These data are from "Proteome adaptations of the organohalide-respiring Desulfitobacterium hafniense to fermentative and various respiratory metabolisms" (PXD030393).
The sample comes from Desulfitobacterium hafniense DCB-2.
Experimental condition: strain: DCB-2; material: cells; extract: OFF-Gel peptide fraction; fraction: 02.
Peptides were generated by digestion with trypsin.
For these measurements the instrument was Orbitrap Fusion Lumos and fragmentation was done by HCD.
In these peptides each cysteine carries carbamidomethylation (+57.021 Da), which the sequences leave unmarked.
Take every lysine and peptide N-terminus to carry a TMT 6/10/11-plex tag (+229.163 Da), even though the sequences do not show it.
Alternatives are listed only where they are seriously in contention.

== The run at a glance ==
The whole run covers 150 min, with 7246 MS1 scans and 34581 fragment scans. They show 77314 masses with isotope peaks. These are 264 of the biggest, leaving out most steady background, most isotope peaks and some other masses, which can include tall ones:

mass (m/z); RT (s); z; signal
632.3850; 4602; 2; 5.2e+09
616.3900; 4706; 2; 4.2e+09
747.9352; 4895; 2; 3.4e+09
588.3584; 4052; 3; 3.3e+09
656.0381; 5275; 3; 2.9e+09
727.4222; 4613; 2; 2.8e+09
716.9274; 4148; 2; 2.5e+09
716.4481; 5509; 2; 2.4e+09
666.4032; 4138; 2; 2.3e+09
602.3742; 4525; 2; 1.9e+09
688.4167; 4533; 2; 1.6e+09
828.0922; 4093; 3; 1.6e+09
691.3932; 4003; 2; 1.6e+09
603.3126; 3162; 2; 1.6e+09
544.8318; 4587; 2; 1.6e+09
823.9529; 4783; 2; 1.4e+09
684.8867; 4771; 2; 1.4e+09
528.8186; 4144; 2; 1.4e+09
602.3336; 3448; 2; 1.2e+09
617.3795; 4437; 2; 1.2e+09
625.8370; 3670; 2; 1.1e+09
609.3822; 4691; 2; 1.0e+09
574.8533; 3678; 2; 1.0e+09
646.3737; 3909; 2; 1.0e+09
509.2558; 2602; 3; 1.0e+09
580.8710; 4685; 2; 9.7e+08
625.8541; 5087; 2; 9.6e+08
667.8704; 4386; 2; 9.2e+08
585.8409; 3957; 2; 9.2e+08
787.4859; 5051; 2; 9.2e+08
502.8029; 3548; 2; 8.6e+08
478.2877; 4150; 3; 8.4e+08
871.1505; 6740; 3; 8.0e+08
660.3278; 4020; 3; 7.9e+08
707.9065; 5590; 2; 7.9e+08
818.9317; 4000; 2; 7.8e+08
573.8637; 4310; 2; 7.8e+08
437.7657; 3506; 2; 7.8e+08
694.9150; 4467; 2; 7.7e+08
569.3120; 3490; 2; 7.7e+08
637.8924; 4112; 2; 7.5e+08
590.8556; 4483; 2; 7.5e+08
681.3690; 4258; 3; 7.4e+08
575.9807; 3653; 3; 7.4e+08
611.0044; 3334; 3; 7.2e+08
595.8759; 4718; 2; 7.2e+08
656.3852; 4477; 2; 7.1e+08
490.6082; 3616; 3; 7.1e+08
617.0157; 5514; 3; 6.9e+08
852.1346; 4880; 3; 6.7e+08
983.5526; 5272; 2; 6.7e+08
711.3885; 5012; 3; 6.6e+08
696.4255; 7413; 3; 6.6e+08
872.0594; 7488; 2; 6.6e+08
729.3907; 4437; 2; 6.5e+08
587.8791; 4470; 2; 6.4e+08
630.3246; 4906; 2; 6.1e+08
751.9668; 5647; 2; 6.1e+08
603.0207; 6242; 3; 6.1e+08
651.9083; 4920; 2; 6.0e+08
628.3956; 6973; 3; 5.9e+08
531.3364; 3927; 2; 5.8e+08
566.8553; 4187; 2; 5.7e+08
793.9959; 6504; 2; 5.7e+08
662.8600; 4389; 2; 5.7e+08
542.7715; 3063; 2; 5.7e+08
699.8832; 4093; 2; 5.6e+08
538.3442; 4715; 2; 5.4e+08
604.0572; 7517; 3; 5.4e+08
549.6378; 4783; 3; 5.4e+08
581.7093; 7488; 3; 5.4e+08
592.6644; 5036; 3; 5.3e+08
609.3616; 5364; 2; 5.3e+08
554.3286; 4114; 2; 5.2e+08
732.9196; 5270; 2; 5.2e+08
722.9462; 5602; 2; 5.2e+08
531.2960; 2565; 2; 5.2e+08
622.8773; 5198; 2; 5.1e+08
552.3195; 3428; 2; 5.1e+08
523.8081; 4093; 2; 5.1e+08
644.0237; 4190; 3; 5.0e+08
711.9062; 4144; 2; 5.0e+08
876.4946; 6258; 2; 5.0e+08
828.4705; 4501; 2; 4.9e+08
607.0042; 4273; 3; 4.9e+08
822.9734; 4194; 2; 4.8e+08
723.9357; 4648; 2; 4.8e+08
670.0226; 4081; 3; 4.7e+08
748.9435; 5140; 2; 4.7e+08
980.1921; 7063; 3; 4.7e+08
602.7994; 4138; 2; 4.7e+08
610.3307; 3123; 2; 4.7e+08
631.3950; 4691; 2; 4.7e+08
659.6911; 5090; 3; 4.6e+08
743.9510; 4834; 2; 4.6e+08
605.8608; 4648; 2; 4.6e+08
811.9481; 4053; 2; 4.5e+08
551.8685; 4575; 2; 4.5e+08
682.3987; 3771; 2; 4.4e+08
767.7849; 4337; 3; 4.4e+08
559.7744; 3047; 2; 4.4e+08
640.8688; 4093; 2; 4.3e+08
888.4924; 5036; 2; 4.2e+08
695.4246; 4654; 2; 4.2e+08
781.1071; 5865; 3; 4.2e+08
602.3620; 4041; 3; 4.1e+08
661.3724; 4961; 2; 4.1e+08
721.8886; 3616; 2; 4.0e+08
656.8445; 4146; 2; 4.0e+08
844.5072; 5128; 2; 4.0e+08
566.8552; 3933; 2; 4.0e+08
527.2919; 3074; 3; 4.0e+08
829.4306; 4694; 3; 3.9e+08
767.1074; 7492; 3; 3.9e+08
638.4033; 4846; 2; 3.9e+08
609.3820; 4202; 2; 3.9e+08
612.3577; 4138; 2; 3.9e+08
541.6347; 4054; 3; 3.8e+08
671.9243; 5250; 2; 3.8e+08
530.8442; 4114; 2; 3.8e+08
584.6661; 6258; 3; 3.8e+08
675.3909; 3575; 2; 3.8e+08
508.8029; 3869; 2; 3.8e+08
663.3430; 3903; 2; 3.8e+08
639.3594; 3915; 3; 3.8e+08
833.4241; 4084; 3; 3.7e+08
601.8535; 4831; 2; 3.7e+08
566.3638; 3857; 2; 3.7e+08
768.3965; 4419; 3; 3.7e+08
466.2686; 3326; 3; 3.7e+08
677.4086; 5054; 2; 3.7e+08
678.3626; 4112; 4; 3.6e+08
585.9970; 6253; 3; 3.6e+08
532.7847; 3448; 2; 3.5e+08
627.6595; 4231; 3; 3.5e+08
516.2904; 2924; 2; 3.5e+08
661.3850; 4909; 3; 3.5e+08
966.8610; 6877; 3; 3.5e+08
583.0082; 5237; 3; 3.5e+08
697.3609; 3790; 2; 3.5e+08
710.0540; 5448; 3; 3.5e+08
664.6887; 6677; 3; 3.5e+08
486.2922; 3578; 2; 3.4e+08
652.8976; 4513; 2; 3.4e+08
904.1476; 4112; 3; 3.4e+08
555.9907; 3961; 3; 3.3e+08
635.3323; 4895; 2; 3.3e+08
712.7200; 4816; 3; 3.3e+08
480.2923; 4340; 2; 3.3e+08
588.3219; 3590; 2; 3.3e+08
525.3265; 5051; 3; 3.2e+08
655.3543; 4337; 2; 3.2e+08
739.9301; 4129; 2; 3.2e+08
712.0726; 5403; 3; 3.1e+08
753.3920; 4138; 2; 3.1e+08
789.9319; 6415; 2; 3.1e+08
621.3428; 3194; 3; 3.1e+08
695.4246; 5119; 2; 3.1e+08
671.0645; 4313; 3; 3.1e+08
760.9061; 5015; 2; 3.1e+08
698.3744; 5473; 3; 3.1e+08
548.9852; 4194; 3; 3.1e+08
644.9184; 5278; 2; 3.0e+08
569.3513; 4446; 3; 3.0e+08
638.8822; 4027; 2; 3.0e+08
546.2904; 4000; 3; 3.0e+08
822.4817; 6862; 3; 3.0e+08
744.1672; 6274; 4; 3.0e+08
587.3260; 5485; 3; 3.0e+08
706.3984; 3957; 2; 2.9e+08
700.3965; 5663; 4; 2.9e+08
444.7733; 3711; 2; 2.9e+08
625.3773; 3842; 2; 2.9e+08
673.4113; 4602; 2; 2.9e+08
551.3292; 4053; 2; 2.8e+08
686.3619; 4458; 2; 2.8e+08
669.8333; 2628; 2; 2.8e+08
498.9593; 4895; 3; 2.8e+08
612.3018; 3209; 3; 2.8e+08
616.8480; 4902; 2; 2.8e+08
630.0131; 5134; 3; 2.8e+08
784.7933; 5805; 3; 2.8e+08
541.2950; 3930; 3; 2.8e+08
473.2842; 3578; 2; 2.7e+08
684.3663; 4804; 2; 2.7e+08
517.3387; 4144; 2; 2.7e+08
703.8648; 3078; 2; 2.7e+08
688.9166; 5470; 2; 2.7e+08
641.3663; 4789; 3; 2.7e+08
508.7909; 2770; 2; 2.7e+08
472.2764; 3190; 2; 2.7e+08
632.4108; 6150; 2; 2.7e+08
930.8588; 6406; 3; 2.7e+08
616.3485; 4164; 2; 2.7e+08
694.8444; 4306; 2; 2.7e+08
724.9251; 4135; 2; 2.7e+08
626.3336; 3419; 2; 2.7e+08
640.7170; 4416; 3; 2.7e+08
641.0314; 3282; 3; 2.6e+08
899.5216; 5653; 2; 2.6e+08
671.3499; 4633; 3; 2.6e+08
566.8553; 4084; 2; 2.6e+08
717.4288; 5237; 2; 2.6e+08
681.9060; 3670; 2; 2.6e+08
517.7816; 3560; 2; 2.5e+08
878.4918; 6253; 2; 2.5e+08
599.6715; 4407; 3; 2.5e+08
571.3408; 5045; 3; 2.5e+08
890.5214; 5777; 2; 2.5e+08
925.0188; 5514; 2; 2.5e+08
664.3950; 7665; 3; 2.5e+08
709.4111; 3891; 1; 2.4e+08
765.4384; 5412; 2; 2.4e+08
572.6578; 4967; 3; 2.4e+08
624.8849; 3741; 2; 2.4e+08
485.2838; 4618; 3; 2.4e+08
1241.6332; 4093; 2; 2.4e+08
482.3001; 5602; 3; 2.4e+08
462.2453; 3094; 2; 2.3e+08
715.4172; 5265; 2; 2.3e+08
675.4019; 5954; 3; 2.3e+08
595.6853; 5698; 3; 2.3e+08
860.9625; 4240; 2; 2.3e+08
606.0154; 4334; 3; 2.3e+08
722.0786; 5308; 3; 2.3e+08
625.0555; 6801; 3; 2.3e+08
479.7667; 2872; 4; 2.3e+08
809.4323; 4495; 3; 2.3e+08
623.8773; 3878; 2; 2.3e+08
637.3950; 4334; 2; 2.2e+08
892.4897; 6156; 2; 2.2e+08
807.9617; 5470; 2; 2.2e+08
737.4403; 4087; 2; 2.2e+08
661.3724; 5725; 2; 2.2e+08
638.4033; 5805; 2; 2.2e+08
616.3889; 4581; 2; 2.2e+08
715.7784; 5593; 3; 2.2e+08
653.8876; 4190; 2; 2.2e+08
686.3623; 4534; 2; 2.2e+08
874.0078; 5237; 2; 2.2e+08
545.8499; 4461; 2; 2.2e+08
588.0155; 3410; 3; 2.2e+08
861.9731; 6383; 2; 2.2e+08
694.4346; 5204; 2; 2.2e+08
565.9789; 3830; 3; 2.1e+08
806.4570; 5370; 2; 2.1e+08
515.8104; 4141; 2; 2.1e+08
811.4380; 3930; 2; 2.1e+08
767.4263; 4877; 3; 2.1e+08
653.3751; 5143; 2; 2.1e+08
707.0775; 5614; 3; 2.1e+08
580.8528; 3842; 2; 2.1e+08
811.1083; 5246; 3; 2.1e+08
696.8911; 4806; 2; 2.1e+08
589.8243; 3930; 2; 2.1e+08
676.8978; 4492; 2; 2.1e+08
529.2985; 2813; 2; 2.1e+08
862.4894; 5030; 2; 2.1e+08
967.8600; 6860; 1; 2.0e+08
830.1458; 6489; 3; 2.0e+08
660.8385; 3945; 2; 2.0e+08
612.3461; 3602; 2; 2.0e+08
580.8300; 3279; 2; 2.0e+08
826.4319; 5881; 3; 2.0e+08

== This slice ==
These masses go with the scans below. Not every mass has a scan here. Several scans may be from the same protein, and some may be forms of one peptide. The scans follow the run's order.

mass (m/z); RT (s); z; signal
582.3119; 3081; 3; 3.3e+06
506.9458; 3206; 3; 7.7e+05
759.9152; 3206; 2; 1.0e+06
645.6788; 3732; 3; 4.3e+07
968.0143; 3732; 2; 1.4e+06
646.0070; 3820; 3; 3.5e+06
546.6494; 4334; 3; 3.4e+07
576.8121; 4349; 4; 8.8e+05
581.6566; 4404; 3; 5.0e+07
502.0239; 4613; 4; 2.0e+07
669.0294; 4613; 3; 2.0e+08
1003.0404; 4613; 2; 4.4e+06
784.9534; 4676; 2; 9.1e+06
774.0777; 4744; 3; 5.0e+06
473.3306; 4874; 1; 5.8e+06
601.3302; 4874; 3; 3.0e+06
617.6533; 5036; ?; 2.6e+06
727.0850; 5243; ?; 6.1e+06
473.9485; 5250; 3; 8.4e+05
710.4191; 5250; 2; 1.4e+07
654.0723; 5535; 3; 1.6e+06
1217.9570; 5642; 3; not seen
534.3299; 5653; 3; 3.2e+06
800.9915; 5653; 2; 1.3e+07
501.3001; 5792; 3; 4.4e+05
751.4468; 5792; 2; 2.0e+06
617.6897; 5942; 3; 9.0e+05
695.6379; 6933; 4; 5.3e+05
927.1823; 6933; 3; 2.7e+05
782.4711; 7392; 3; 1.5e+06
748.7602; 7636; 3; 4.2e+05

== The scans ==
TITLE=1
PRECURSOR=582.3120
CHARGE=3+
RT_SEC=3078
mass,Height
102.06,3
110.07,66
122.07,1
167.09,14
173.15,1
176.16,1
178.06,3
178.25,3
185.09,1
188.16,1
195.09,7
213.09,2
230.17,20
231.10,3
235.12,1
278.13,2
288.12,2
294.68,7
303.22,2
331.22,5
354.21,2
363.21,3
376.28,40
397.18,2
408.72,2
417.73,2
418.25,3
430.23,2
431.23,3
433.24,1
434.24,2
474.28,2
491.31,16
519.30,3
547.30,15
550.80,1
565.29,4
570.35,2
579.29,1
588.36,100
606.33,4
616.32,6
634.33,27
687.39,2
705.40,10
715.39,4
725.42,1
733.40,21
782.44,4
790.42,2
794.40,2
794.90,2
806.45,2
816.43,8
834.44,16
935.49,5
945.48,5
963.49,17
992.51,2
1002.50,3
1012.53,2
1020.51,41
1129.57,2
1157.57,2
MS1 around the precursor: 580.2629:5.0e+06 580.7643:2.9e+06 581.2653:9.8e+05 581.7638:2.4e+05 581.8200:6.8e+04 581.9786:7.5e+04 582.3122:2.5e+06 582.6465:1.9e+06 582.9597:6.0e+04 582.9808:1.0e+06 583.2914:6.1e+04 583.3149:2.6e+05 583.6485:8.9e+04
First choice: TSESVTEGHPDK (high, 99%)
Ions assigned:
mz,ion
588.36,y3
110.07,Imm-H
1020.51,b8
376.28,y1
634.33,b4
733.40,b5
230.17,whole tag
963.49,b7
491.31,y2
834.44,b6
547.30,b3
167.09,int(GH-CO)
705.40,a5
816.43,b6-H2O
195.09,int(GH)
294.68,y3^2
616.32,b4-H2O
935.49,a7
945.48,b7-H2O
331.22,b1
782.44,y5
715.39,b5-H2O
606.33,a4
418.25,b2
519.30,a3
1002.50,b8-H2O
231.10,int(TE)
363.21,y4^2
102.06,Imm-E
354.21,y4-H2O^2
288.12,int(TEG)
992.51,a8
213.09,int(PD)
474.28,y2-NH3
1129.57,a9
1012.53,y7
1157.57,b9
303.22,a1
806.45,a6
570.35,y3-H2O
235.12,int(HP)
725.42,y4
185.09,int(PD-CO)
579.29,b9^2

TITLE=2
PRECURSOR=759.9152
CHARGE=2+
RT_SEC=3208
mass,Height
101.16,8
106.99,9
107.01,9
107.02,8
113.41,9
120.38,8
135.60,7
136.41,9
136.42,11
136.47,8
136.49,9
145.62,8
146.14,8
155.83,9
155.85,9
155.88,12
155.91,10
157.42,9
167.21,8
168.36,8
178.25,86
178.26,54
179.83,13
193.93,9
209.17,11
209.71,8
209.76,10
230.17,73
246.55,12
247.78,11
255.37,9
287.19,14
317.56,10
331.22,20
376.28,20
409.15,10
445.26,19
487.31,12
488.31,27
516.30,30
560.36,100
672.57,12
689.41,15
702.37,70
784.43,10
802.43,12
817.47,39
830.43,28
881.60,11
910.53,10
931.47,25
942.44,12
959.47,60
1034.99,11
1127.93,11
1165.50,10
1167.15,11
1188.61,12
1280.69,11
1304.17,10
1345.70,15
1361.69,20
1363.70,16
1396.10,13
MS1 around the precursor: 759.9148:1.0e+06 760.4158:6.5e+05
First choice: TNAADGAEPSK (high, 99%)
Ions assigned:
mz,ion
560.36,y3
230.17,whole tag
702.37,b5
959.47,b8
817.47,y6
516.30,b3
830.43,b7
488.31,a3
931.47,a8
376.28,y1
331.22,b1
445.26,b2
689.41,y4
942.44,b8-NH3
1188.61,y10
802.43,a7

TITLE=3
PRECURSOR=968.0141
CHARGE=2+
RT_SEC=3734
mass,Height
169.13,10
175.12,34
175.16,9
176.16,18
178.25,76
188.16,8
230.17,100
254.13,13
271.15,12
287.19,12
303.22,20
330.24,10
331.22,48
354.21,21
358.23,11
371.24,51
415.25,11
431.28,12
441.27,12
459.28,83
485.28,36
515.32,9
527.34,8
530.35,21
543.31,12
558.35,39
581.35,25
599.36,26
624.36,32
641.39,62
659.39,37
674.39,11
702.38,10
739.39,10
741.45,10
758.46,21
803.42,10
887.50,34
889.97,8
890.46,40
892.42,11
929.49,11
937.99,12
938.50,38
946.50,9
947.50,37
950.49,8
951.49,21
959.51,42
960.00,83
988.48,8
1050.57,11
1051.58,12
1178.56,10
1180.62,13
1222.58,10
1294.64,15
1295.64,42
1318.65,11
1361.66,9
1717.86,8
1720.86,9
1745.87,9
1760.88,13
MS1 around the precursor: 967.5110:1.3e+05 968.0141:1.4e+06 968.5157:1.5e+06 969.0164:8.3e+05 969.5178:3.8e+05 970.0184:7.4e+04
First choice: TQVTVEYEDNRPVR (high, 99%)
Ions assigned:
mz,ion
230.17,whole tag
459.28,b2
641.39,y5
371.24,y3
331.22,b1
959.51,p-NH3^2
558.35,b3
659.39,b4
887.50,b6
175.12,y1
624.36,y5-NH3
530.35,a3
354.21,y3-NH3
758.46,b5
303.22,a1
1294.64,b9
271.15,int(NR)
441.27,b2-H2O
431.28,a2
1051.58,b7+i
1050.57,b7
739.39,y6-NH3
527.34,y4

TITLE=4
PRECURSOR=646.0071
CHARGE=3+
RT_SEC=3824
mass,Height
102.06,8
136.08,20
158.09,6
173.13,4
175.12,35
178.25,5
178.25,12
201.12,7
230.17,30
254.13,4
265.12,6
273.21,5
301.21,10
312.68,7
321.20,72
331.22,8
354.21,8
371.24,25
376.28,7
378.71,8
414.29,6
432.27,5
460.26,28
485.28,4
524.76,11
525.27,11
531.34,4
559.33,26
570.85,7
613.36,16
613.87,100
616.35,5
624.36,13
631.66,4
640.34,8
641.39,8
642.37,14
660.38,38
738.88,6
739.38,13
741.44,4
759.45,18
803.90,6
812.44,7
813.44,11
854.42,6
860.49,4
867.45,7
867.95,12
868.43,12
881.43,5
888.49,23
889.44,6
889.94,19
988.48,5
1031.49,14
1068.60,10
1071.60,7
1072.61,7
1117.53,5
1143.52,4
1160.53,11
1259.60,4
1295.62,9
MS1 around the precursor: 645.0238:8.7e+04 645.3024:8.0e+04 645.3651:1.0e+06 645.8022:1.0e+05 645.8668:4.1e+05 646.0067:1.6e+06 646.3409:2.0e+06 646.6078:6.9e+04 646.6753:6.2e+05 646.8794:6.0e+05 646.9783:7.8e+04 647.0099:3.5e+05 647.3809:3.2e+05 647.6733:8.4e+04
Relative to scan 3, the neutral mass is about 0.99 Da heavier. Recurring here: scan 3's b1, y1, y3 and y5. Moved by the same mass: that scan's b2 to 460.26, b3 to 559.33, b4 to 660.38, b5 to 759.45, b6 to 888.49.
First choice: TQ[Deamidated]VTVEYEDNRPVR (high, 99%)
Ions assigned:
mz,ion
321.20,y5^2
660.38,b4
175.12,y1
230.17,whole tag
460.26,b2
559.33,b3
371.24,y3
888.49,b6
136.08,Imm-Y
759.45,b5
642.37,b4-H2O
1031.49,y8-NH3
739.38,y6-NH3
624.36,y5-NH3
868.43,y7-NH3
1160.53,y9-NH3
525.27,y8^2+i
524.76,y8^2
1295.62,b9
331.22,b1
641.39,y5
378.71,y6^2
640.34,p-NH3^3
102.06,Imm-E
354.21,y3-NH3
201.12,int(VT)
312.68,y5-NH3^2
867.45,y7-H2O
738.88,y12^2
158.09,y1-NH3
432.27,a2
741.44,b5-H2O
860.49,a6
173.13,int(VT-CO)
531.34,a3
1259.60,y10-NH3

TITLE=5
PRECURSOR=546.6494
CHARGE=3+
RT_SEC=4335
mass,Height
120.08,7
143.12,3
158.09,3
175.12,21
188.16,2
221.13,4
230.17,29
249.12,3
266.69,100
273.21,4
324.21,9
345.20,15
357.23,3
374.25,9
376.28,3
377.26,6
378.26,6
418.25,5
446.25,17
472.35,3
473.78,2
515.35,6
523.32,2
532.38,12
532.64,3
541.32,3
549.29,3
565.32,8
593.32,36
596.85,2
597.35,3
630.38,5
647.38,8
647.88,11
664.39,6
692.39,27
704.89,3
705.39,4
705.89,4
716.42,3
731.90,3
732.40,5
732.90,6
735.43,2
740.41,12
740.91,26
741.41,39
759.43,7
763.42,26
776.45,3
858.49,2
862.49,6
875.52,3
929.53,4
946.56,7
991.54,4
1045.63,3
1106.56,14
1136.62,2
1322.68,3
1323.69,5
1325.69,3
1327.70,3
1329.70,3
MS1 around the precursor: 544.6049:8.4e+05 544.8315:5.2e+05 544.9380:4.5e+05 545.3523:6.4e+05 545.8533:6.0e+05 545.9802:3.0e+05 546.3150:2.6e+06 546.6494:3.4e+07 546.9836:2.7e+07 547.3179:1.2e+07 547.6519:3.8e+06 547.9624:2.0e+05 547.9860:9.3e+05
First choice: DTFVAVEDKR (high, 99%)
Ions assigned:
mz,ion
266.69,y2^2
593.32,b3
230.17,whole tag
692.39,b4
763.42,b5
175.12,y1
446.25,b2
345.20,b1
1106.56,b8
532.38,y2
647.88,y9^2+i
324.21,y3^2
647.38,y9^2
565.32,a3
946.56,y6
759.43,y4-NH3
120.08,Imm-F
664.39,a4
515.35,y2-NH3
862.49,b6
418.25,a2
630.38,y3-NH3
221.13,int(TF-CO)
929.53,y6-NH3
991.54,b7
249.12,int(TF)
158.09,y1-NH3
875.52,y5
776.45,y4
1045.63,y7
597.35,y8^2+i
858.49,y5-NH3
473.78,y6^2
523.32,y7^2
596.85,y8^2
735.43,a5

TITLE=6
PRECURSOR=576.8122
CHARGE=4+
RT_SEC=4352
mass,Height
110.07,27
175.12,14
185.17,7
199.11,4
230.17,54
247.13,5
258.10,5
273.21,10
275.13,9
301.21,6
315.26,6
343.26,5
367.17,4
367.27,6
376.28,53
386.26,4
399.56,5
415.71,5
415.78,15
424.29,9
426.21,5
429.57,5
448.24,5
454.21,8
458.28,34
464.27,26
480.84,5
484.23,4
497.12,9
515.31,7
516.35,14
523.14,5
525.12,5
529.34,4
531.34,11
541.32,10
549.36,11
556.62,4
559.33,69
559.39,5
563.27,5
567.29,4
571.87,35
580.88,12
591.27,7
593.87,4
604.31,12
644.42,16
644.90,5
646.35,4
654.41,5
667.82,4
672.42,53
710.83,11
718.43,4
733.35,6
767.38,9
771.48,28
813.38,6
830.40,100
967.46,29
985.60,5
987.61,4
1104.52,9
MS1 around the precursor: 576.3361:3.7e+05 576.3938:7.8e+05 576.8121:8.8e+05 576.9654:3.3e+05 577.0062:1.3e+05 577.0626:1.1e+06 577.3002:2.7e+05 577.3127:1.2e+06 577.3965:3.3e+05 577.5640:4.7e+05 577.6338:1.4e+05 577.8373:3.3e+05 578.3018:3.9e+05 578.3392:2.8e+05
First choice: IDTIVISTQHHPEATQER (high, 99%)
Ions assigned:
mz,ion
830.40,y7
559.33,b3
230.17,whole tag
672.42,b4
458.28,b2
967.46,y8
771.48,b5
110.07,Imm-H
644.42,a4
175.12,y1
604.31,y5
531.34,a3
710.83,y12^2
541.32,b3-H2O
275.13,int(HH)
1104.52,y9
767.38,y13^2
454.21,int(STQH)
813.38,y7-NH3
315.26,a1
733.35,y6
247.13,int(HH-CO)
343.26,b1
654.41,b4-H2O
415.71,y7^2
484.23,y8^2
367.17,int(TQH)

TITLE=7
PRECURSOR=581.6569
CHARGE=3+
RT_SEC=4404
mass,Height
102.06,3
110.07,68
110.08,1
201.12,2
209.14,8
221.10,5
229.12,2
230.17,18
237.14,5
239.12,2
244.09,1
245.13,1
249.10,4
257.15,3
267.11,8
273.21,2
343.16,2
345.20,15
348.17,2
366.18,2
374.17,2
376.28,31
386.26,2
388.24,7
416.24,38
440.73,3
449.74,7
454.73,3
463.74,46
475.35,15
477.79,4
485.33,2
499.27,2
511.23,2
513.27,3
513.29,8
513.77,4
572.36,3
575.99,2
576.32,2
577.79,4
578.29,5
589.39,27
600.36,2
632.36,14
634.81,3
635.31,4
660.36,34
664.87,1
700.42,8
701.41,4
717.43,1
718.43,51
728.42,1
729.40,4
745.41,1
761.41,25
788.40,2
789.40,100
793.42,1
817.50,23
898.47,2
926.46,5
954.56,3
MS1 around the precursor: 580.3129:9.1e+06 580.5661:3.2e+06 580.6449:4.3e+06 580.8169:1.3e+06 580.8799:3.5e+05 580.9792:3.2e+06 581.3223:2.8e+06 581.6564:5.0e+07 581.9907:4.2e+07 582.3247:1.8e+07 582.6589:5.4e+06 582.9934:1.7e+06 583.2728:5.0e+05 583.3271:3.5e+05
First choice: DAPFEHVENVK (high, 99%)
Ions assigned:
mz,ion
789.40,b5
110.07,Imm-H
718.43,y4
463.74,b6^2
416.24,b2
660.36,b4
376.28,y1
589.39,y3
761.41,a5
817.50,y5
230.17,whole tag
345.20,b1
475.35,y2
632.36,a4
700.42,y4-H2O
209.14,int(HV-CO)
267.11,int(EH)
513.29,b3
388.24,a2
237.14,int(HV)
578.29,b8^2+i
926.46,b6
701.41,y4-NH3
577.79,b8^2
249.10,int(EH-H2O)
513.77,b7^2+i
477.79,y6^2
102.06,Imm-E
513.27,b7^2
954.56,y6
572.36,y3-NH3
454.73,b6-H2O^2
634.81,b9^2
348.17,int(EHV-H2O)
898.47,a6
576.32,p-NH3^3+i
374.17,int(PFE)
229.12,int(VE)
343.16,int(VEN)
201.12,int(VE-CO)
575.99,p-NH3^3
366.18,int(EHV)
239.12,int(EH-CO)
511.23,int(PFEH)
245.13,int(PF)
244.09,int(EN)

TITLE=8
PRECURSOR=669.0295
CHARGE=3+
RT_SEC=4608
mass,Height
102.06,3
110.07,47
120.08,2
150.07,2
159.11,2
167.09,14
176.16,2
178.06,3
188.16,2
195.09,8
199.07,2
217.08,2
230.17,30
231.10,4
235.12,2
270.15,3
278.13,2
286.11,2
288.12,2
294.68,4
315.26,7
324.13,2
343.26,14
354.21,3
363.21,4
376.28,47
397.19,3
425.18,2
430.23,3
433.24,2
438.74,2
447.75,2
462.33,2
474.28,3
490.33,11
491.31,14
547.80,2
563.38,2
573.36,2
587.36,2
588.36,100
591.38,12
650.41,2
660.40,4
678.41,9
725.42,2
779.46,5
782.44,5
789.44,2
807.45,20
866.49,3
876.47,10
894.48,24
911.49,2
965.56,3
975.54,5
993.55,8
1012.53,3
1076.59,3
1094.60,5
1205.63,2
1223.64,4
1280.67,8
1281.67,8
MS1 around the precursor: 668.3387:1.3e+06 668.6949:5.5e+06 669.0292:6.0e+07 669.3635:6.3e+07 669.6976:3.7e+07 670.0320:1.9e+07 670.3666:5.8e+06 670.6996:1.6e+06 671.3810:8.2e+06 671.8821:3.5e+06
Compared with scan 1, this peptide measures about 260.15 Da heavier. Recurring here: scan 1's y1, y2, y3, y3^2, y4, y4^2, y5 and y7. Shifted by that mass: that scan's b1 to 591.38 (b3 here), b2 to 678.41 (b4 here), b3 to 807.45 (b5 here), b4 to 894.48 (b6 here), b5 to 993.55 (b7 here).
First choice: LFTSESVTEGHPDK (high, 99%)
Ions assigned:
mz,ion
588.36,y3
110.07,Imm-H
376.28,y1
230.17,whole tag
894.48,b6
807.45,b5
491.31,y2
343.26,b1
167.09,int(GH-CO)
591.38,b3
490.33,b2
876.47,b6-H2O
678.41,b4
195.09,int(GH)
1281.67,b10+i
1280.67,b10
993.55,b7
315.26,a1
782.44,y5
1094.60,b8
779.46,a5
975.54,b7-H2O
660.40,b4-H2O
294.68,y3^2
363.21,y4^2
1223.64,b9
231.10,int(TE)
866.49,a6
965.56,a7
1012.53,y7
1076.59,b8-H2O
354.21,y4-H2O^2
102.06,Imm-E
474.28,y2-NH3
199.07,int(SE-H2O)
789.44,b5-H2O
462.33,a2
288.12,int(TEG)
725.42,y4
911.49,y6
235.12,int(HP)
324.13,int(EGH)
1205.63,b9-H2O
217.08,int(SE)
573.36,b3-H2O
120.08,Imm-F
563.38,a3
650.41,a4
425.18,int(TEGH)

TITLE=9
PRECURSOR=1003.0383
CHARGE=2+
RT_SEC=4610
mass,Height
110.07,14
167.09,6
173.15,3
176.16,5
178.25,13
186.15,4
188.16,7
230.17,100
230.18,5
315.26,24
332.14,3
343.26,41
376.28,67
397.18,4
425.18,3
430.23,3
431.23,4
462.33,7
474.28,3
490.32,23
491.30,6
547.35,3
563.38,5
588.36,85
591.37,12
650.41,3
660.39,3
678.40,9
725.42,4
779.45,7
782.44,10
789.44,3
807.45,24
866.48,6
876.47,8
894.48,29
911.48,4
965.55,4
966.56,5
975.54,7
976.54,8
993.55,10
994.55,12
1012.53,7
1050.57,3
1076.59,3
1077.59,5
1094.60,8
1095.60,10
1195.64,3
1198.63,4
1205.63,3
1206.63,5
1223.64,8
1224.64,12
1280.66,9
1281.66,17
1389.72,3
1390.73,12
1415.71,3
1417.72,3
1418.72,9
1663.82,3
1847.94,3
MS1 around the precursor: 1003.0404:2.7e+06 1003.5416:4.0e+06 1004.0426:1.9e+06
Same neutral mass as scan 8, at another charge and at about the same time. The peaks in common include scan 8's b10, y1, y2, y3, y4, y5, y6 and y7.
First choice: LFTSESVTEGHPDK (high, 99%)
Ions assigned:
mz,ion
230.17,whole tag
588.36,y3
376.28,y1
343.26,b1
894.48,b6
807.45,b5
315.26,a1
490.32,b2
110.07,Imm-H
591.37,b3
994.55,b7+i
993.55,b7
782.44,y5
1095.60,b8+i
1280.66,b10
678.40,b4
976.54,b7-H2O+i
876.47,b6-H2O
1094.60,b8
1223.64,b9
779.45,a5
462.33,a2
975.54,b7-H2O
1012.53,y7
491.30,y2
866.48,a6
1206.63,b9-H2O+i
966.56,a7+i
563.38,a3
725.42,y4
965.55,a7
911.48,y6
1198.63,y9
650.41,a4
789.44,b5-H2O
1205.63,b9-H2O
1076.59,b8-H2O
1389.72,a11
1417.72,b11
474.28,y2-NH3
425.18,int(TEGH)
1195.64,a9
660.39,b4-H2O

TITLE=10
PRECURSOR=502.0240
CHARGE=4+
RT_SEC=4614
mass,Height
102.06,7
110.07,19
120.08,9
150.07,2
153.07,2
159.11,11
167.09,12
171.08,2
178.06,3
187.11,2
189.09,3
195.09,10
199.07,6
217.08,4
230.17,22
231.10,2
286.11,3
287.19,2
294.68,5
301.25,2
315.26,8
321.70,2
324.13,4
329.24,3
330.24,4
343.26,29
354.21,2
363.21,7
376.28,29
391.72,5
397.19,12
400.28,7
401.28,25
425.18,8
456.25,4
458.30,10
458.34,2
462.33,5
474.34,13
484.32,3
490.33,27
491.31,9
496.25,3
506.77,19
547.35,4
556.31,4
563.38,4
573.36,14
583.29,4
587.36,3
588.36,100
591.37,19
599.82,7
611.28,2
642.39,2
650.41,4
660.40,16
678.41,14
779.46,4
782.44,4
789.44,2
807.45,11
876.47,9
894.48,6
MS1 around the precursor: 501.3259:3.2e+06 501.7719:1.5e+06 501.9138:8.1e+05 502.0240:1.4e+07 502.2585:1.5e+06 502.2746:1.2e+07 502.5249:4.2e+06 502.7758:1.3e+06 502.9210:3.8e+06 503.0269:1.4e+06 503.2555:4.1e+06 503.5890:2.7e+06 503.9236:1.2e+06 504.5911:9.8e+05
The same neutral mass as scan 8, at another charge and at about the same time. Recurring here: scan 8's b5, b6, y1, y2, y3, y3^2, y4^2 and y5.
First choice: LFTSESVTEGHPDK (high, 99%)
Ions assigned:
mz,ion
588.36,y3
343.26,b1
376.28,y1
490.33,b2
230.17,whole tag
591.37,b3
110.07,Imm-H
506.77,y7^2
660.40,b4-H2O
573.36,b3-H2O
678.41,b4
167.09,int(GH-CO)
159.11,int(SV-CO)
807.45,b5
195.09,int(GH)
491.31,y2
120.08,Imm-F
876.47,b6-H2O
315.26,a1
425.18,int(TEGH)
599.82,y9^2
102.06,Imm-E
363.21,y4^2
199.07,int(SE-H2O)
894.48,b6
294.68,y3^2
391.72,y5^2
462.33,a2
782.44,y5
779.46,a5
217.08,int(SE)
456.25,y6^2
324.13,int(EGH)
556.31,y8^2
650.41,a4
563.38,a3
189.09,int(TS)
171.08,int(TS-H2O)
231.10,int(TE)
354.21,y4-H2O^2
187.11,int(SV)
789.44,b5-H2O

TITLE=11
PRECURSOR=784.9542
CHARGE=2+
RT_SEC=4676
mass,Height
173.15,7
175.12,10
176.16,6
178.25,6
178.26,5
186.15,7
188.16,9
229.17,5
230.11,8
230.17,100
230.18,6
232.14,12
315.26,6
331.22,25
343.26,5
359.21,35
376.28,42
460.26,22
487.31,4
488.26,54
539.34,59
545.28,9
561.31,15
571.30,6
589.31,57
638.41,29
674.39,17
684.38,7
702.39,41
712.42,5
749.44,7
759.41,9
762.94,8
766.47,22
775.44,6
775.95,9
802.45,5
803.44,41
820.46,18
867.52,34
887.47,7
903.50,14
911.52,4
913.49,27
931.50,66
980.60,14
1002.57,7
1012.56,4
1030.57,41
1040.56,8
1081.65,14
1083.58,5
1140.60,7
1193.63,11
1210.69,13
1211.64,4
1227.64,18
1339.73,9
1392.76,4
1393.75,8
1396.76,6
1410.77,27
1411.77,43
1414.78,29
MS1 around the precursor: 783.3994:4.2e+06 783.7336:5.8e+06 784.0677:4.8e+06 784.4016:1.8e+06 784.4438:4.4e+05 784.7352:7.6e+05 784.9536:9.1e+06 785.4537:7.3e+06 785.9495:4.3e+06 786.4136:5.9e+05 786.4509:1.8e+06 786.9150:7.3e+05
First choice: EETLTQVYK (high, 99%)
Ions assigned:
mz,ion
230.17,whole tag
931.50,b6
539.34,y2
589.31,b3
488.26,b2
376.28,y1
803.44,b5
1030.57,b7
702.39,b4
359.21,b1
867.52,y5
638.41,y3
913.49,b6-H2O
331.22,a1
766.47,y4
460.26,a2
674.39,a4
561.31,a3
980.60,y6
1081.65,y7
903.50,a6
1210.69,y8
1193.63,b8
775.95,p-H2O^2
230.11,int(TQ)
1002.57,a7
684.38,b4-H2O
749.44,y4-NH3
571.30,b3-H2O
775.44,a5
1012.56,b7-H2O
Probable second peptide in the scan: LSGPQAQEIIER/2 at m/z 785.45, with y1 175.12, b3 487.31, b5 712.42, b7 911.52, b8 1040.56, y9 1083.58, y10 1140.60, y11 1227.64

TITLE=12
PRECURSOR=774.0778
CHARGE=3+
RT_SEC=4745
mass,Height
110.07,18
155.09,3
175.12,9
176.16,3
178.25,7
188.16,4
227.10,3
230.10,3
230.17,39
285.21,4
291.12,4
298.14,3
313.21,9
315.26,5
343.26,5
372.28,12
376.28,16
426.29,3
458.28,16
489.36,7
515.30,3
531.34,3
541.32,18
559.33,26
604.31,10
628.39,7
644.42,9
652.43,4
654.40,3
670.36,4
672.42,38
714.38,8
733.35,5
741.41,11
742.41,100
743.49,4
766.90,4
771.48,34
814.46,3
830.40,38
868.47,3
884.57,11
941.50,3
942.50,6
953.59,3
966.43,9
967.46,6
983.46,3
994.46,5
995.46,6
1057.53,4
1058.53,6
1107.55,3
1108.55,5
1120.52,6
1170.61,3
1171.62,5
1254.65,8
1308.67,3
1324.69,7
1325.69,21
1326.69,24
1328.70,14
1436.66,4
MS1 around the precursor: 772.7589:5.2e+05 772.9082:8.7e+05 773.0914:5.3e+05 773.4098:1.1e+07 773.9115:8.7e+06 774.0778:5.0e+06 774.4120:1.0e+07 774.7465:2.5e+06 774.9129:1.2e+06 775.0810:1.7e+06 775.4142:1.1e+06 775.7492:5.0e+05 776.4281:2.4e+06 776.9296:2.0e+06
Relative to scan 6, this peptide measures about 15.99 Da heavier. Recurring here: scan 6's b2, b3, b4, b5, y1, y5, y6 and y7. Shifted by that mass: that scan's y8 to 983.46, y9 to 1120.52.
First choice: IDTIVISTQHH[Oxidation]PEATQER (low, 60%); IDTIVISTQH[Oxidation]HPEATQER (very low, 15%)
Ions assigned for the leading candidate:
mz,ion
230.17,whole tag
672.42,b4
830.40,y7
771.48,b5
559.33,b3
110.07,Imm-H
541.32,b3-H2O
458.28,b2
884.57,b6
604.31,y5
966.43,y8-NH3
644.42,a4
175.12,y1
1120.52,y9
343.26,b1
733.35,y6
315.26,a1
1436.66,y12
743.49,a5
654.40,b4-H2O
531.34,a3
983.46,y8
953.59,b7-H2O
298.14,int(PEA)

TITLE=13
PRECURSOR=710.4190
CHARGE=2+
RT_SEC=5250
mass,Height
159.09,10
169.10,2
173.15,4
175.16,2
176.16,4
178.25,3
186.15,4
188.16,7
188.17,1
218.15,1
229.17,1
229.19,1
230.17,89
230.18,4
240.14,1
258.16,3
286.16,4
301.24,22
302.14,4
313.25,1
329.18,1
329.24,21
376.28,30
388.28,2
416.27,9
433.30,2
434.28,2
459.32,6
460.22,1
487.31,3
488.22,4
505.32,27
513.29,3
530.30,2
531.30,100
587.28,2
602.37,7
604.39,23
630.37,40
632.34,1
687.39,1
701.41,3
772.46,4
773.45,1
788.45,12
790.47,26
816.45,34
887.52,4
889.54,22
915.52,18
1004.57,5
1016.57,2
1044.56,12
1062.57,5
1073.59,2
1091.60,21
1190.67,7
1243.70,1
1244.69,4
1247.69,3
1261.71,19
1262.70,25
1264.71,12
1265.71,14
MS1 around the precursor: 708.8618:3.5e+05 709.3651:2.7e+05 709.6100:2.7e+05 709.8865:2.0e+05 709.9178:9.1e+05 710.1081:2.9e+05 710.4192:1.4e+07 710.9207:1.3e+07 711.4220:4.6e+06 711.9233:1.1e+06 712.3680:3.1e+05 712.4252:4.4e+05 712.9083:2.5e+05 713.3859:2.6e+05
First choice: VSDVWVEK (high, 99%)
Ions assigned:
mz,ion
531.30,b3
230.17,whole tag
630.37,b4
816.45,b5
376.28,y1
505.32,y2
790.47,y4
604.39,y3
301.24,a1
889.54,y5
329.24,b1
1091.60,y7
915.52,b6
788.45,a5
1044.56,b7
159.09,Imm-W
416.27,b2
602.37,a4
1004.57,y6
488.22,int(SDVW)
286.16,int(VW)
887.52,a6
302.14,int(SDV)
772.46,y4-H2O
487.31,y2-H2O
701.41,p-H2O^2
258.16,int(VW-CO)
513.29,b3-H2O
388.28,a2
1073.59,y7-H2O
1016.57,a7
773.45,y4-NH3

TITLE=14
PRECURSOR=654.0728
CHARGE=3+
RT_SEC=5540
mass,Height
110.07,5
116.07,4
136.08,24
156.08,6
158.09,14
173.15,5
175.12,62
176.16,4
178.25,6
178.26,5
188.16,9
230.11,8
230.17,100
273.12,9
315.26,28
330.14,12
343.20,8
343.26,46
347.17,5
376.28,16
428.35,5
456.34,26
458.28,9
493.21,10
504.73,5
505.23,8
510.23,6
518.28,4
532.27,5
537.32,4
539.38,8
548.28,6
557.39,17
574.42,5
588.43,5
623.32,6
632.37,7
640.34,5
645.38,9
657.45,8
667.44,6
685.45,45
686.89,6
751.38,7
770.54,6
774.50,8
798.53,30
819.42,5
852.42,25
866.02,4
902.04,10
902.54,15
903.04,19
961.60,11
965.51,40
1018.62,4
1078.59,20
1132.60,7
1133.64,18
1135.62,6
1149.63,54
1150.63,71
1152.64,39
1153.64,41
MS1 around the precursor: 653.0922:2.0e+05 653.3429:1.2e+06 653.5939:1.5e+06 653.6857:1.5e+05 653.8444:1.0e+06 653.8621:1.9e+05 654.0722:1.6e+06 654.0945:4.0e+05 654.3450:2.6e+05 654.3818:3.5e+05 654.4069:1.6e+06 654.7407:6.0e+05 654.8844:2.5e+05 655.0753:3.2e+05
First choice: IDEEKIGELVK (fairly high, 90%)
Ions assigned:
mz,ion
230.17,whole tag
343.26,b1
315.26,a1
376.28,y1
458.28,b2
774.50,y5
686.89,b8^2
588.43,y3
537.32,b5^2
Probable second peptide in the scan: LLTQLYGDR/2 at m/z 654.38, with y1 175.12, y3 347.17, b2 456.34, y4 510.23, b3 557.39, y5 623.32, b4 685.45, y6 751.38, b5 798.53, y7 852.42, b6 961.60, y8 965.51, b7 1018.62, b8 1133.64

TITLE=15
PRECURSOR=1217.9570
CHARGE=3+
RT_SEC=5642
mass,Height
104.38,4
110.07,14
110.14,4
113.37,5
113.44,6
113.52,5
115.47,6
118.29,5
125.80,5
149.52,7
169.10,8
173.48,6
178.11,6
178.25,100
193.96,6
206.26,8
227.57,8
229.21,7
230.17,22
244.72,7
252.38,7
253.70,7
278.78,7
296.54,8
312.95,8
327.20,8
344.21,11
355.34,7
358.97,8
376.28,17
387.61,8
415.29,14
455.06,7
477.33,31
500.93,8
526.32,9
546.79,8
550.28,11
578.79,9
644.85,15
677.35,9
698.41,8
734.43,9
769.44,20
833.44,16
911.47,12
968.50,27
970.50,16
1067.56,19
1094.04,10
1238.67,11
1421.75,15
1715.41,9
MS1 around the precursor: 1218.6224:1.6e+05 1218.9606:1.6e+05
First choice: NVM[Oxidation]TAAHEGLTVQTEFQQPSGIVGGDFDTK (fairly high, 90%)
Ions assigned:
mz,ion
477.33,y2
968.50,y7
230.17,whole tag
769.44,b6-CH4SO
1067.56,y8
376.28,y1
970.50,b7
833.44,b6
1421.75,y12
110.07,Imm-H
415.29,a2
911.47,y6
550.28,b8^2
344.21,b1
578.79,b9^2
526.32,b3-CH4SO
677.35,b11-NH3^2
327.20,int(GIVG)

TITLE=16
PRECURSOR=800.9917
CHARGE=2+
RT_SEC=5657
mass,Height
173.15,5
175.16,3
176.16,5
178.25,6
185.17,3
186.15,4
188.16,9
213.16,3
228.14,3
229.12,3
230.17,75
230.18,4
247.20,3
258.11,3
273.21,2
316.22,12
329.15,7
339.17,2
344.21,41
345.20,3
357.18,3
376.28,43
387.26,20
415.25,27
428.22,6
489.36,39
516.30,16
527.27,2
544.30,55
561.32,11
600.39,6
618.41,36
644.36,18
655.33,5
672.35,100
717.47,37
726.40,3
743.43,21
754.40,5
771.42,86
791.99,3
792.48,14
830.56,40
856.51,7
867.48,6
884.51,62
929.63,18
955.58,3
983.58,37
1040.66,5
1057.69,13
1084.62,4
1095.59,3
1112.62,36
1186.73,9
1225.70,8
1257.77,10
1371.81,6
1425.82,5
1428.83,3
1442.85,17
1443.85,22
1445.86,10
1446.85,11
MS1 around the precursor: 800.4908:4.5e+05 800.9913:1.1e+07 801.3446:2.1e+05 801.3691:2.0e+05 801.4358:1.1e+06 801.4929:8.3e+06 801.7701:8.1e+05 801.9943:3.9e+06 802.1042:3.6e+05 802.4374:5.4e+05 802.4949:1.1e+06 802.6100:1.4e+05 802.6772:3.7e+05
First choice: NAEQVIVELK (high, 99%)
Ions assigned:
mz,ion
672.35,b4
771.42,b5
230.17,whole tag
884.51,b6
544.30,b3
376.28,y1
344.21,b1
830.56,y5
489.36,y2
717.47,y4
983.58,b7
618.41,y3
1112.62,b8
415.25,b2
743.43,a5
387.26,a2
644.36,a4
929.63,y6
516.30,a3
792.48,p-NH3^2
1057.69,y7
316.22,a1
1257.77,y9
1186.73,y8
1225.70,b9
856.51,a6
329.15,int(AEQ)
867.48,b6-NH3
428.22,int(AEQV)
600.39,y3-H2O
1040.66,y7-NH3
754.40,b5-NH3
655.33,b4-NH3
1084.62,a8
357.18,int(EQV)
791.99,p-H2O^2
228.14,int(QV)
1095.59,b8-NH3
213.16,int(VI)
955.58,a7
258.11,int(EQ)
185.17,int(VI-CO)
229.12,int(VE)
527.27,b3-NH3
339.17,int(EQV-H2O)

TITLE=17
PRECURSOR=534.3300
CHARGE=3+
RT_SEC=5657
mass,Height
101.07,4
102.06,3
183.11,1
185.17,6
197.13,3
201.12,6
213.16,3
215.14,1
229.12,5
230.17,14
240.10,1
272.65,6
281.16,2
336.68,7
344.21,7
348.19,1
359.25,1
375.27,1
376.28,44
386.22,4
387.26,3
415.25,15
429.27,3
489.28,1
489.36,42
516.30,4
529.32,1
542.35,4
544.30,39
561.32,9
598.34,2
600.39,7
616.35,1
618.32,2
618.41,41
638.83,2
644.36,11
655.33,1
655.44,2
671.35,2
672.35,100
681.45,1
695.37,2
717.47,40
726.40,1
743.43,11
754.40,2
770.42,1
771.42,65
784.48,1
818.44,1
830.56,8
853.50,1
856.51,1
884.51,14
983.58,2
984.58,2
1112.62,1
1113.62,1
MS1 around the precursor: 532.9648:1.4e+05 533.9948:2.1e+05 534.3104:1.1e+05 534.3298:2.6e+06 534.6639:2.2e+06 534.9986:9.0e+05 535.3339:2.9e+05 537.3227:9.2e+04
Same neutral mass as scan 16, at another charge and at about the same time. Shared peaks include scan 16's b6, b7, b8, y1, y2, y3, y4 and y5.
First choice: NAEQVIVELK (high, 99%)
Ions assigned:
mz,ion
672.35,b4
771.42,b5
376.28,y1
489.36,y2
618.41,y3
717.47,y4
544.30,b3
415.25,b2
884.51,b6
230.17,whole tag
644.36,a4
743.43,a5
830.56,y5
344.21,b1
600.39,y3-H2O
201.12,int(VE-CO)
185.17,int(VI-CO)
229.12,int(VE)
516.30,a3
101.07,Imm-Q
387.26,a2
213.16,int(VI)
102.06,Imm-E
754.40,b5-NH3
984.58,b7+i
983.58,b7
856.51,a6
655.33,b4-NH3
1113.62,b8+i
1112.62,b8
359.25,y1-NH3

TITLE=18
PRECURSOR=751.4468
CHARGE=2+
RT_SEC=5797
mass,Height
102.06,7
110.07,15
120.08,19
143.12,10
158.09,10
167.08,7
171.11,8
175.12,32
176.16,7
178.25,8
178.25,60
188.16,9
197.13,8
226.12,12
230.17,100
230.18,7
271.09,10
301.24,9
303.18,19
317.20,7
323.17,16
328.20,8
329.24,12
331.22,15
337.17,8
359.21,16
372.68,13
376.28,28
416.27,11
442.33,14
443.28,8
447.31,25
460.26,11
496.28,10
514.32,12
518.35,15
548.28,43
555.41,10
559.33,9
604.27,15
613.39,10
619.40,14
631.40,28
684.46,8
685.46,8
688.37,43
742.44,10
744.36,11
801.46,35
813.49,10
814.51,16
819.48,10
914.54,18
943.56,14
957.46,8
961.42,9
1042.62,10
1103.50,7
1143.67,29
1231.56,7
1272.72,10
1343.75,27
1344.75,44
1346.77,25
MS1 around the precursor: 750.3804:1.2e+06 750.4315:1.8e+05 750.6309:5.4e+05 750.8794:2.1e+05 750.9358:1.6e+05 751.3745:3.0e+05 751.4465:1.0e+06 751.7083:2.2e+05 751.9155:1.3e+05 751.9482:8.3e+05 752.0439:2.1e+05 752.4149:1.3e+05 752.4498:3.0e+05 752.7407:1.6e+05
First choice: ETVELITAAGLR (high, 99%)
Ions assigned:
mz,ion
230.17,whole tag
688.37,b4
801.46,b5
175.12,y1
1143.67,y11
914.54,b6
359.21,b1
331.22,a1
943.56,y9
460.26,b2
1042.62,y10
742.44,p-H2O^2
158.09,y1-NH3
559.33,b3
328.20,y3-NH3
102.06,Imm-E

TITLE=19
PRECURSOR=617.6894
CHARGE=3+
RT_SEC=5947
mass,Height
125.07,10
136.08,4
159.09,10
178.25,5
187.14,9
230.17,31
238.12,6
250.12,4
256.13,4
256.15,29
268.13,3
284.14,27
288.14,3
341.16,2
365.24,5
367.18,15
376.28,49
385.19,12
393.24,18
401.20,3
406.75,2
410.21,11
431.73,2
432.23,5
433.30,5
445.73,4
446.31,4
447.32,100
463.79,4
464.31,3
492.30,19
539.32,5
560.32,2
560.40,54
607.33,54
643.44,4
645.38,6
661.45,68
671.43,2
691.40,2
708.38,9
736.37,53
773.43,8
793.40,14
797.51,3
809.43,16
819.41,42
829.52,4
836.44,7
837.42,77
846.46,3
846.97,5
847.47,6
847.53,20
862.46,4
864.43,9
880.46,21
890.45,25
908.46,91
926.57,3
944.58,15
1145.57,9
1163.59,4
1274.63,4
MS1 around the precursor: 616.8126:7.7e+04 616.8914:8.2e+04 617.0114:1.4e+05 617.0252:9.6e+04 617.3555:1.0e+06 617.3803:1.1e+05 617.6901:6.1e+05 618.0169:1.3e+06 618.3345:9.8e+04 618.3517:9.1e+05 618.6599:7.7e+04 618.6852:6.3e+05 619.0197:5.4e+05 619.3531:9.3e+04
First choice: SDILDYLRPDGK as its M+1 isotope (low, 55%)
Ions assigned:
mz,ion
376.28,y1
230.17,whole tag
773.43,b5
645.38,y4
433.30,y2
432.23,b2
539.32,y7^2
136.08,Imm-Y

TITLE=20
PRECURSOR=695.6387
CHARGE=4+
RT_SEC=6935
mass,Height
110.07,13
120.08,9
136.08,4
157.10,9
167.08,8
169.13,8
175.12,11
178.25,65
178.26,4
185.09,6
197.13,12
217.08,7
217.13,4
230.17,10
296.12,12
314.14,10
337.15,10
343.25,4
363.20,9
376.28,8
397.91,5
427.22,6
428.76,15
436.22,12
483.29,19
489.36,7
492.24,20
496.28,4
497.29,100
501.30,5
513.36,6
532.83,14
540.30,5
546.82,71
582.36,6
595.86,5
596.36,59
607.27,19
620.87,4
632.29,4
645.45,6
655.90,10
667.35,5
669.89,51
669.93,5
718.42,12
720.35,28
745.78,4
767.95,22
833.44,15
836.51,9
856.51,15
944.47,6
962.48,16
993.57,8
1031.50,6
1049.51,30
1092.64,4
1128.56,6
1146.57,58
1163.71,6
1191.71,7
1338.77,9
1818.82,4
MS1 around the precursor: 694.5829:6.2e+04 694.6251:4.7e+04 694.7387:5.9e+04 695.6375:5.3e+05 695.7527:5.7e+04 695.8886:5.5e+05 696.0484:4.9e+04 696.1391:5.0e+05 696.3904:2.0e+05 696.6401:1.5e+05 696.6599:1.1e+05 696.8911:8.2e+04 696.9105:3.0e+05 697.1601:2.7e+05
First choice: RDLLEHVVFPVVPSELLDESTR (high, 99%)
Ions assigned:
mz,ion
497.29,b6^2
546.82,b7^2
596.36,b8^2
1146.57,y10
669.89,b9^2
1049.51,y9
720.35,y6
767.95,b11^2
492.24,y4
483.29,b2-H2O
607.27,y5
962.48,y8
856.51,b5
428.76,b5^2
833.44,y7
110.07,Imm-H
197.13,int(PV)
718.42,b10^2
296.12,int(PSE-H2O)
175.12,y1
230.17,whole tag
314.14,int(PSE)
120.08,Imm-F
363.20,y3
157.10,int(PS-CO)
1338.77,b9
167.08,int(PS-H2O)
169.13,int(PV-CO)
993.57,b6
1191.71,b8
217.08,int(SE)
427.22,int(PSEL)
944.47,y8-H2O
1128.56,y10-H2O
1163.71,a8
1031.50,y9-H2O
185.09,int(PS)
501.30,b2
540.30,int(PSELL)
397.91,b8^3
1092.64,b7

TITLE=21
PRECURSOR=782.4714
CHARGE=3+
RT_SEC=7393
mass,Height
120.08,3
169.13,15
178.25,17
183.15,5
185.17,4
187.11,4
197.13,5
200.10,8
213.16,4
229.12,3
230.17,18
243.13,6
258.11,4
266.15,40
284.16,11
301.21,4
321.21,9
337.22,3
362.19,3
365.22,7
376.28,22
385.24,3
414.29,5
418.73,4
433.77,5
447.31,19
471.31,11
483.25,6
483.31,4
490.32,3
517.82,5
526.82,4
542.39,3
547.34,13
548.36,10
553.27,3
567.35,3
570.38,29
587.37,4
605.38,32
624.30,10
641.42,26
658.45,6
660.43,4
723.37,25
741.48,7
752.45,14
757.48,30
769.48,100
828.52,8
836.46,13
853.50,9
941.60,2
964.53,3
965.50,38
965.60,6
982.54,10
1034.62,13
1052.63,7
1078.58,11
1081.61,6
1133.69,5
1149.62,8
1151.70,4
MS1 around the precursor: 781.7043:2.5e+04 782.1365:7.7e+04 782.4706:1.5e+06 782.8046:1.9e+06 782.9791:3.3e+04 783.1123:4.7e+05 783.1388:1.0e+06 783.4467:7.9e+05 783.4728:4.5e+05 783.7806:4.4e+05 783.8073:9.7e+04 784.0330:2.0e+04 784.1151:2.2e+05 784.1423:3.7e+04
First choice: AIGVAQPVSVLVETFGTAK (high, 99%)
Ions assigned:
mz,ion
769.48,b6
266.15,int(PVS-H2O)
605.38,y4
570.38,b4
641.42,b5
376.28,y1
447.31,y2
230.17,whole tag
169.13,int(PV-CO)
752.45,y5
1034.62,b9-H2O
284.16,int(PVS)
471.31,b3
982.54,y7
548.36,y3
853.50,y6
200.10,int(AQ)
1052.63,b9
741.48,a6
1081.61,y8
965.60,b8
197.13,int(PV)
1133.69,b10-H2O
414.29,b2
213.16,int(VL)
187.11,int(VS)
1151.70,b10
185.17,int(VL-CO)
301.21,b1
587.37,y4-H2O
542.39,a4
964.53,y7-H2O
120.08,Imm-F
229.12,int(VE)

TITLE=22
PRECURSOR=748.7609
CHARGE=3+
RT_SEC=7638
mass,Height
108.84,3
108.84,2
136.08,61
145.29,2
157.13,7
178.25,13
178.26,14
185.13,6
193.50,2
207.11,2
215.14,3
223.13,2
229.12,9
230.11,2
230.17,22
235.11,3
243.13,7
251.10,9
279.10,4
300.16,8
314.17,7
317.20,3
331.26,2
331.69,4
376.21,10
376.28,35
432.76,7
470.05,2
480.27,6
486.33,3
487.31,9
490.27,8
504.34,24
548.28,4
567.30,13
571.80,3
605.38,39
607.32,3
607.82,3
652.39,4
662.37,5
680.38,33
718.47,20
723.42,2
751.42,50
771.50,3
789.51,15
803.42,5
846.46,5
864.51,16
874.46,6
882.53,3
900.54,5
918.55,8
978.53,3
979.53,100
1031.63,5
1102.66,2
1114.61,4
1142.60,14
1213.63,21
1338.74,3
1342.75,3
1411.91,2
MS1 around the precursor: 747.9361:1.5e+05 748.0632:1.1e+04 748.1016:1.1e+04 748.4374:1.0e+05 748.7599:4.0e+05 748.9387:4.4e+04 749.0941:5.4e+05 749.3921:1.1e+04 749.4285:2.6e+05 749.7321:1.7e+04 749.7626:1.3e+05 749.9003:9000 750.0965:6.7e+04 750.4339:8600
First choice: SYSLALDYALEALTQK (high, 99%)
Ions assigned:
mz,ion
979.53,b7
136.08,Imm-Y
751.42,b5
605.38,y3
376.28,y1
680.38,b4
504.34,y2
230.17,whole tag
1213.63,b9
718.47,y4
864.51,b6
789.51,y5
1142.60,b8
567.30,b3
251.10,int(YS)
487.31,y2-NH3
229.12,int(LD)
918.55,y6
300.16,int(ALD)
157.13,int(LA-CO)
243.13,int(LE)
314.17,int(ALE)
185.13,int(LA)
480.27,b2
662.37,b4-H2O
900.54,y6-H2O
1031.63,y7
652.39,a4
1114.61,a8
279.10,int(DY)
317.20,b1
235.11,int(YA)
215.14,int(LT)
771.50,y5-H2O
486.33,y2-H2O
1102.66,y8
723.42,a5
230.11,int(TQ)
207.11,int(YA-CO)

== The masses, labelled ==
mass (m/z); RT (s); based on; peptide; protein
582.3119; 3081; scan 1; TSESVTEGHPDK; metK
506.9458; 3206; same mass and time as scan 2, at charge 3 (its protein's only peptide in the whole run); TNAADGAEPSK; Prokaryotic membrane lipoprotein lipid attachment site profile (B8G1H3) (rests on one peptide)
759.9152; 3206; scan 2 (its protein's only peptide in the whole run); TNAADGAEPSK; Prokaryotic membrane lipoprotein lipid attachment site profile (B8G1H3) (rests on one peptide)
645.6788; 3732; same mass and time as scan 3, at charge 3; TQVTVEYEDNRPVR; metK
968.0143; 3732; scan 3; TQVTVEYEDNRPVR; metK
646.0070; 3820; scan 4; TQ[Deamidated]VTVEYEDNRPVR; metK
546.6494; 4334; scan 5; DTFVAVEDKR; Penicillin-binding protein 1A (B8G0N4)
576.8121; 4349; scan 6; IDTIVISTQHHPEATQER; metK
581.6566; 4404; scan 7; DAPFEHVENVK; Penicillin-binding protein 1A (B8G0N4)
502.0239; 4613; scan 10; LFTSESVTEGHPDK; metK
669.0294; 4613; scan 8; LFTSESVTEGHPDK; metK
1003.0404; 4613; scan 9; LFTSESVTEGHPDK; metK
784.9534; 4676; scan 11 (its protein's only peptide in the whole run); EETLTQVYK; ABC transporter related (B8G1L8) (rests on one peptide)
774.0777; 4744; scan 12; IDTIVISTQHH[Oxidation]PEATQER (uncertain); metK, if the peptide is right
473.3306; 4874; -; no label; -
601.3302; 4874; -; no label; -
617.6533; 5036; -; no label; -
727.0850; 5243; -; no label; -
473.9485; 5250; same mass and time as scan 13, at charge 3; VSDVWVEK; Penicillin-binding protein 1A (B8G0N4)
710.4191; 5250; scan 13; VSDVWVEK; Penicillin-binding protein 1A (B8G0N4)
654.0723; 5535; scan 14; IDEEKIGELVK; metK
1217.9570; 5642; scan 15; NVM[Oxidation]TAAHEGLTVQTEFQQPSGIVGGDFDTK; Penicillin-binding protein 1A (B8G0N4)
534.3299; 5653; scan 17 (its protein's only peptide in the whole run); NAEQVIVELK; cheD (rests on one peptide)
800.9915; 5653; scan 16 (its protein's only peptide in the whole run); NAEQVIVELK; cheD (rests on one peptide)
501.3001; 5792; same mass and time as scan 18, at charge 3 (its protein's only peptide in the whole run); ETVELITAAGLR; Cobalamin B12-binding domain protein (B8FPC9) (rests on one peptide)
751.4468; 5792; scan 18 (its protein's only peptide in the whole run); ETVELITAAGLR; Cobalamin B12-binding domain protein (B8FPC9) (rests on one peptide)
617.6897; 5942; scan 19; SDILDYLRPDGK as its M+1 isotope (uncertain); metK, if the peptide is right
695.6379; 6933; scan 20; RDLLEHVVFPVVPSELLDESTR; metK
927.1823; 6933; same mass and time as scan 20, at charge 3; RDLLEHVVFPVVPSELLDESTR; metK
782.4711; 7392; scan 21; AIGVAQPVSVLVETFGTAK; metK
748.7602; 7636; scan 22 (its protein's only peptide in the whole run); SYSLALDYALEALTQK; aroQ (rests on one peptide)

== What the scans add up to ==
- Scans 1, 3, 4, 6, 8, 9, 10, 14, 20 and 21: 7 peptides of S-adenosylmethionine synthase (metK, B8FSB9). These scans cover residues 5-18, 178-209, 212-233 and 313-342 of its 396 residues. Scans 12 and 19 may belong here too.
- Scans 5, 7, 13 and 15: 4 peptides of Penicillin-binding protein 1A (Dhaf_0235, B8G0N4). These scans cover residues 99-108, 266-276, 646-675 and 703-710 of its 880 residues.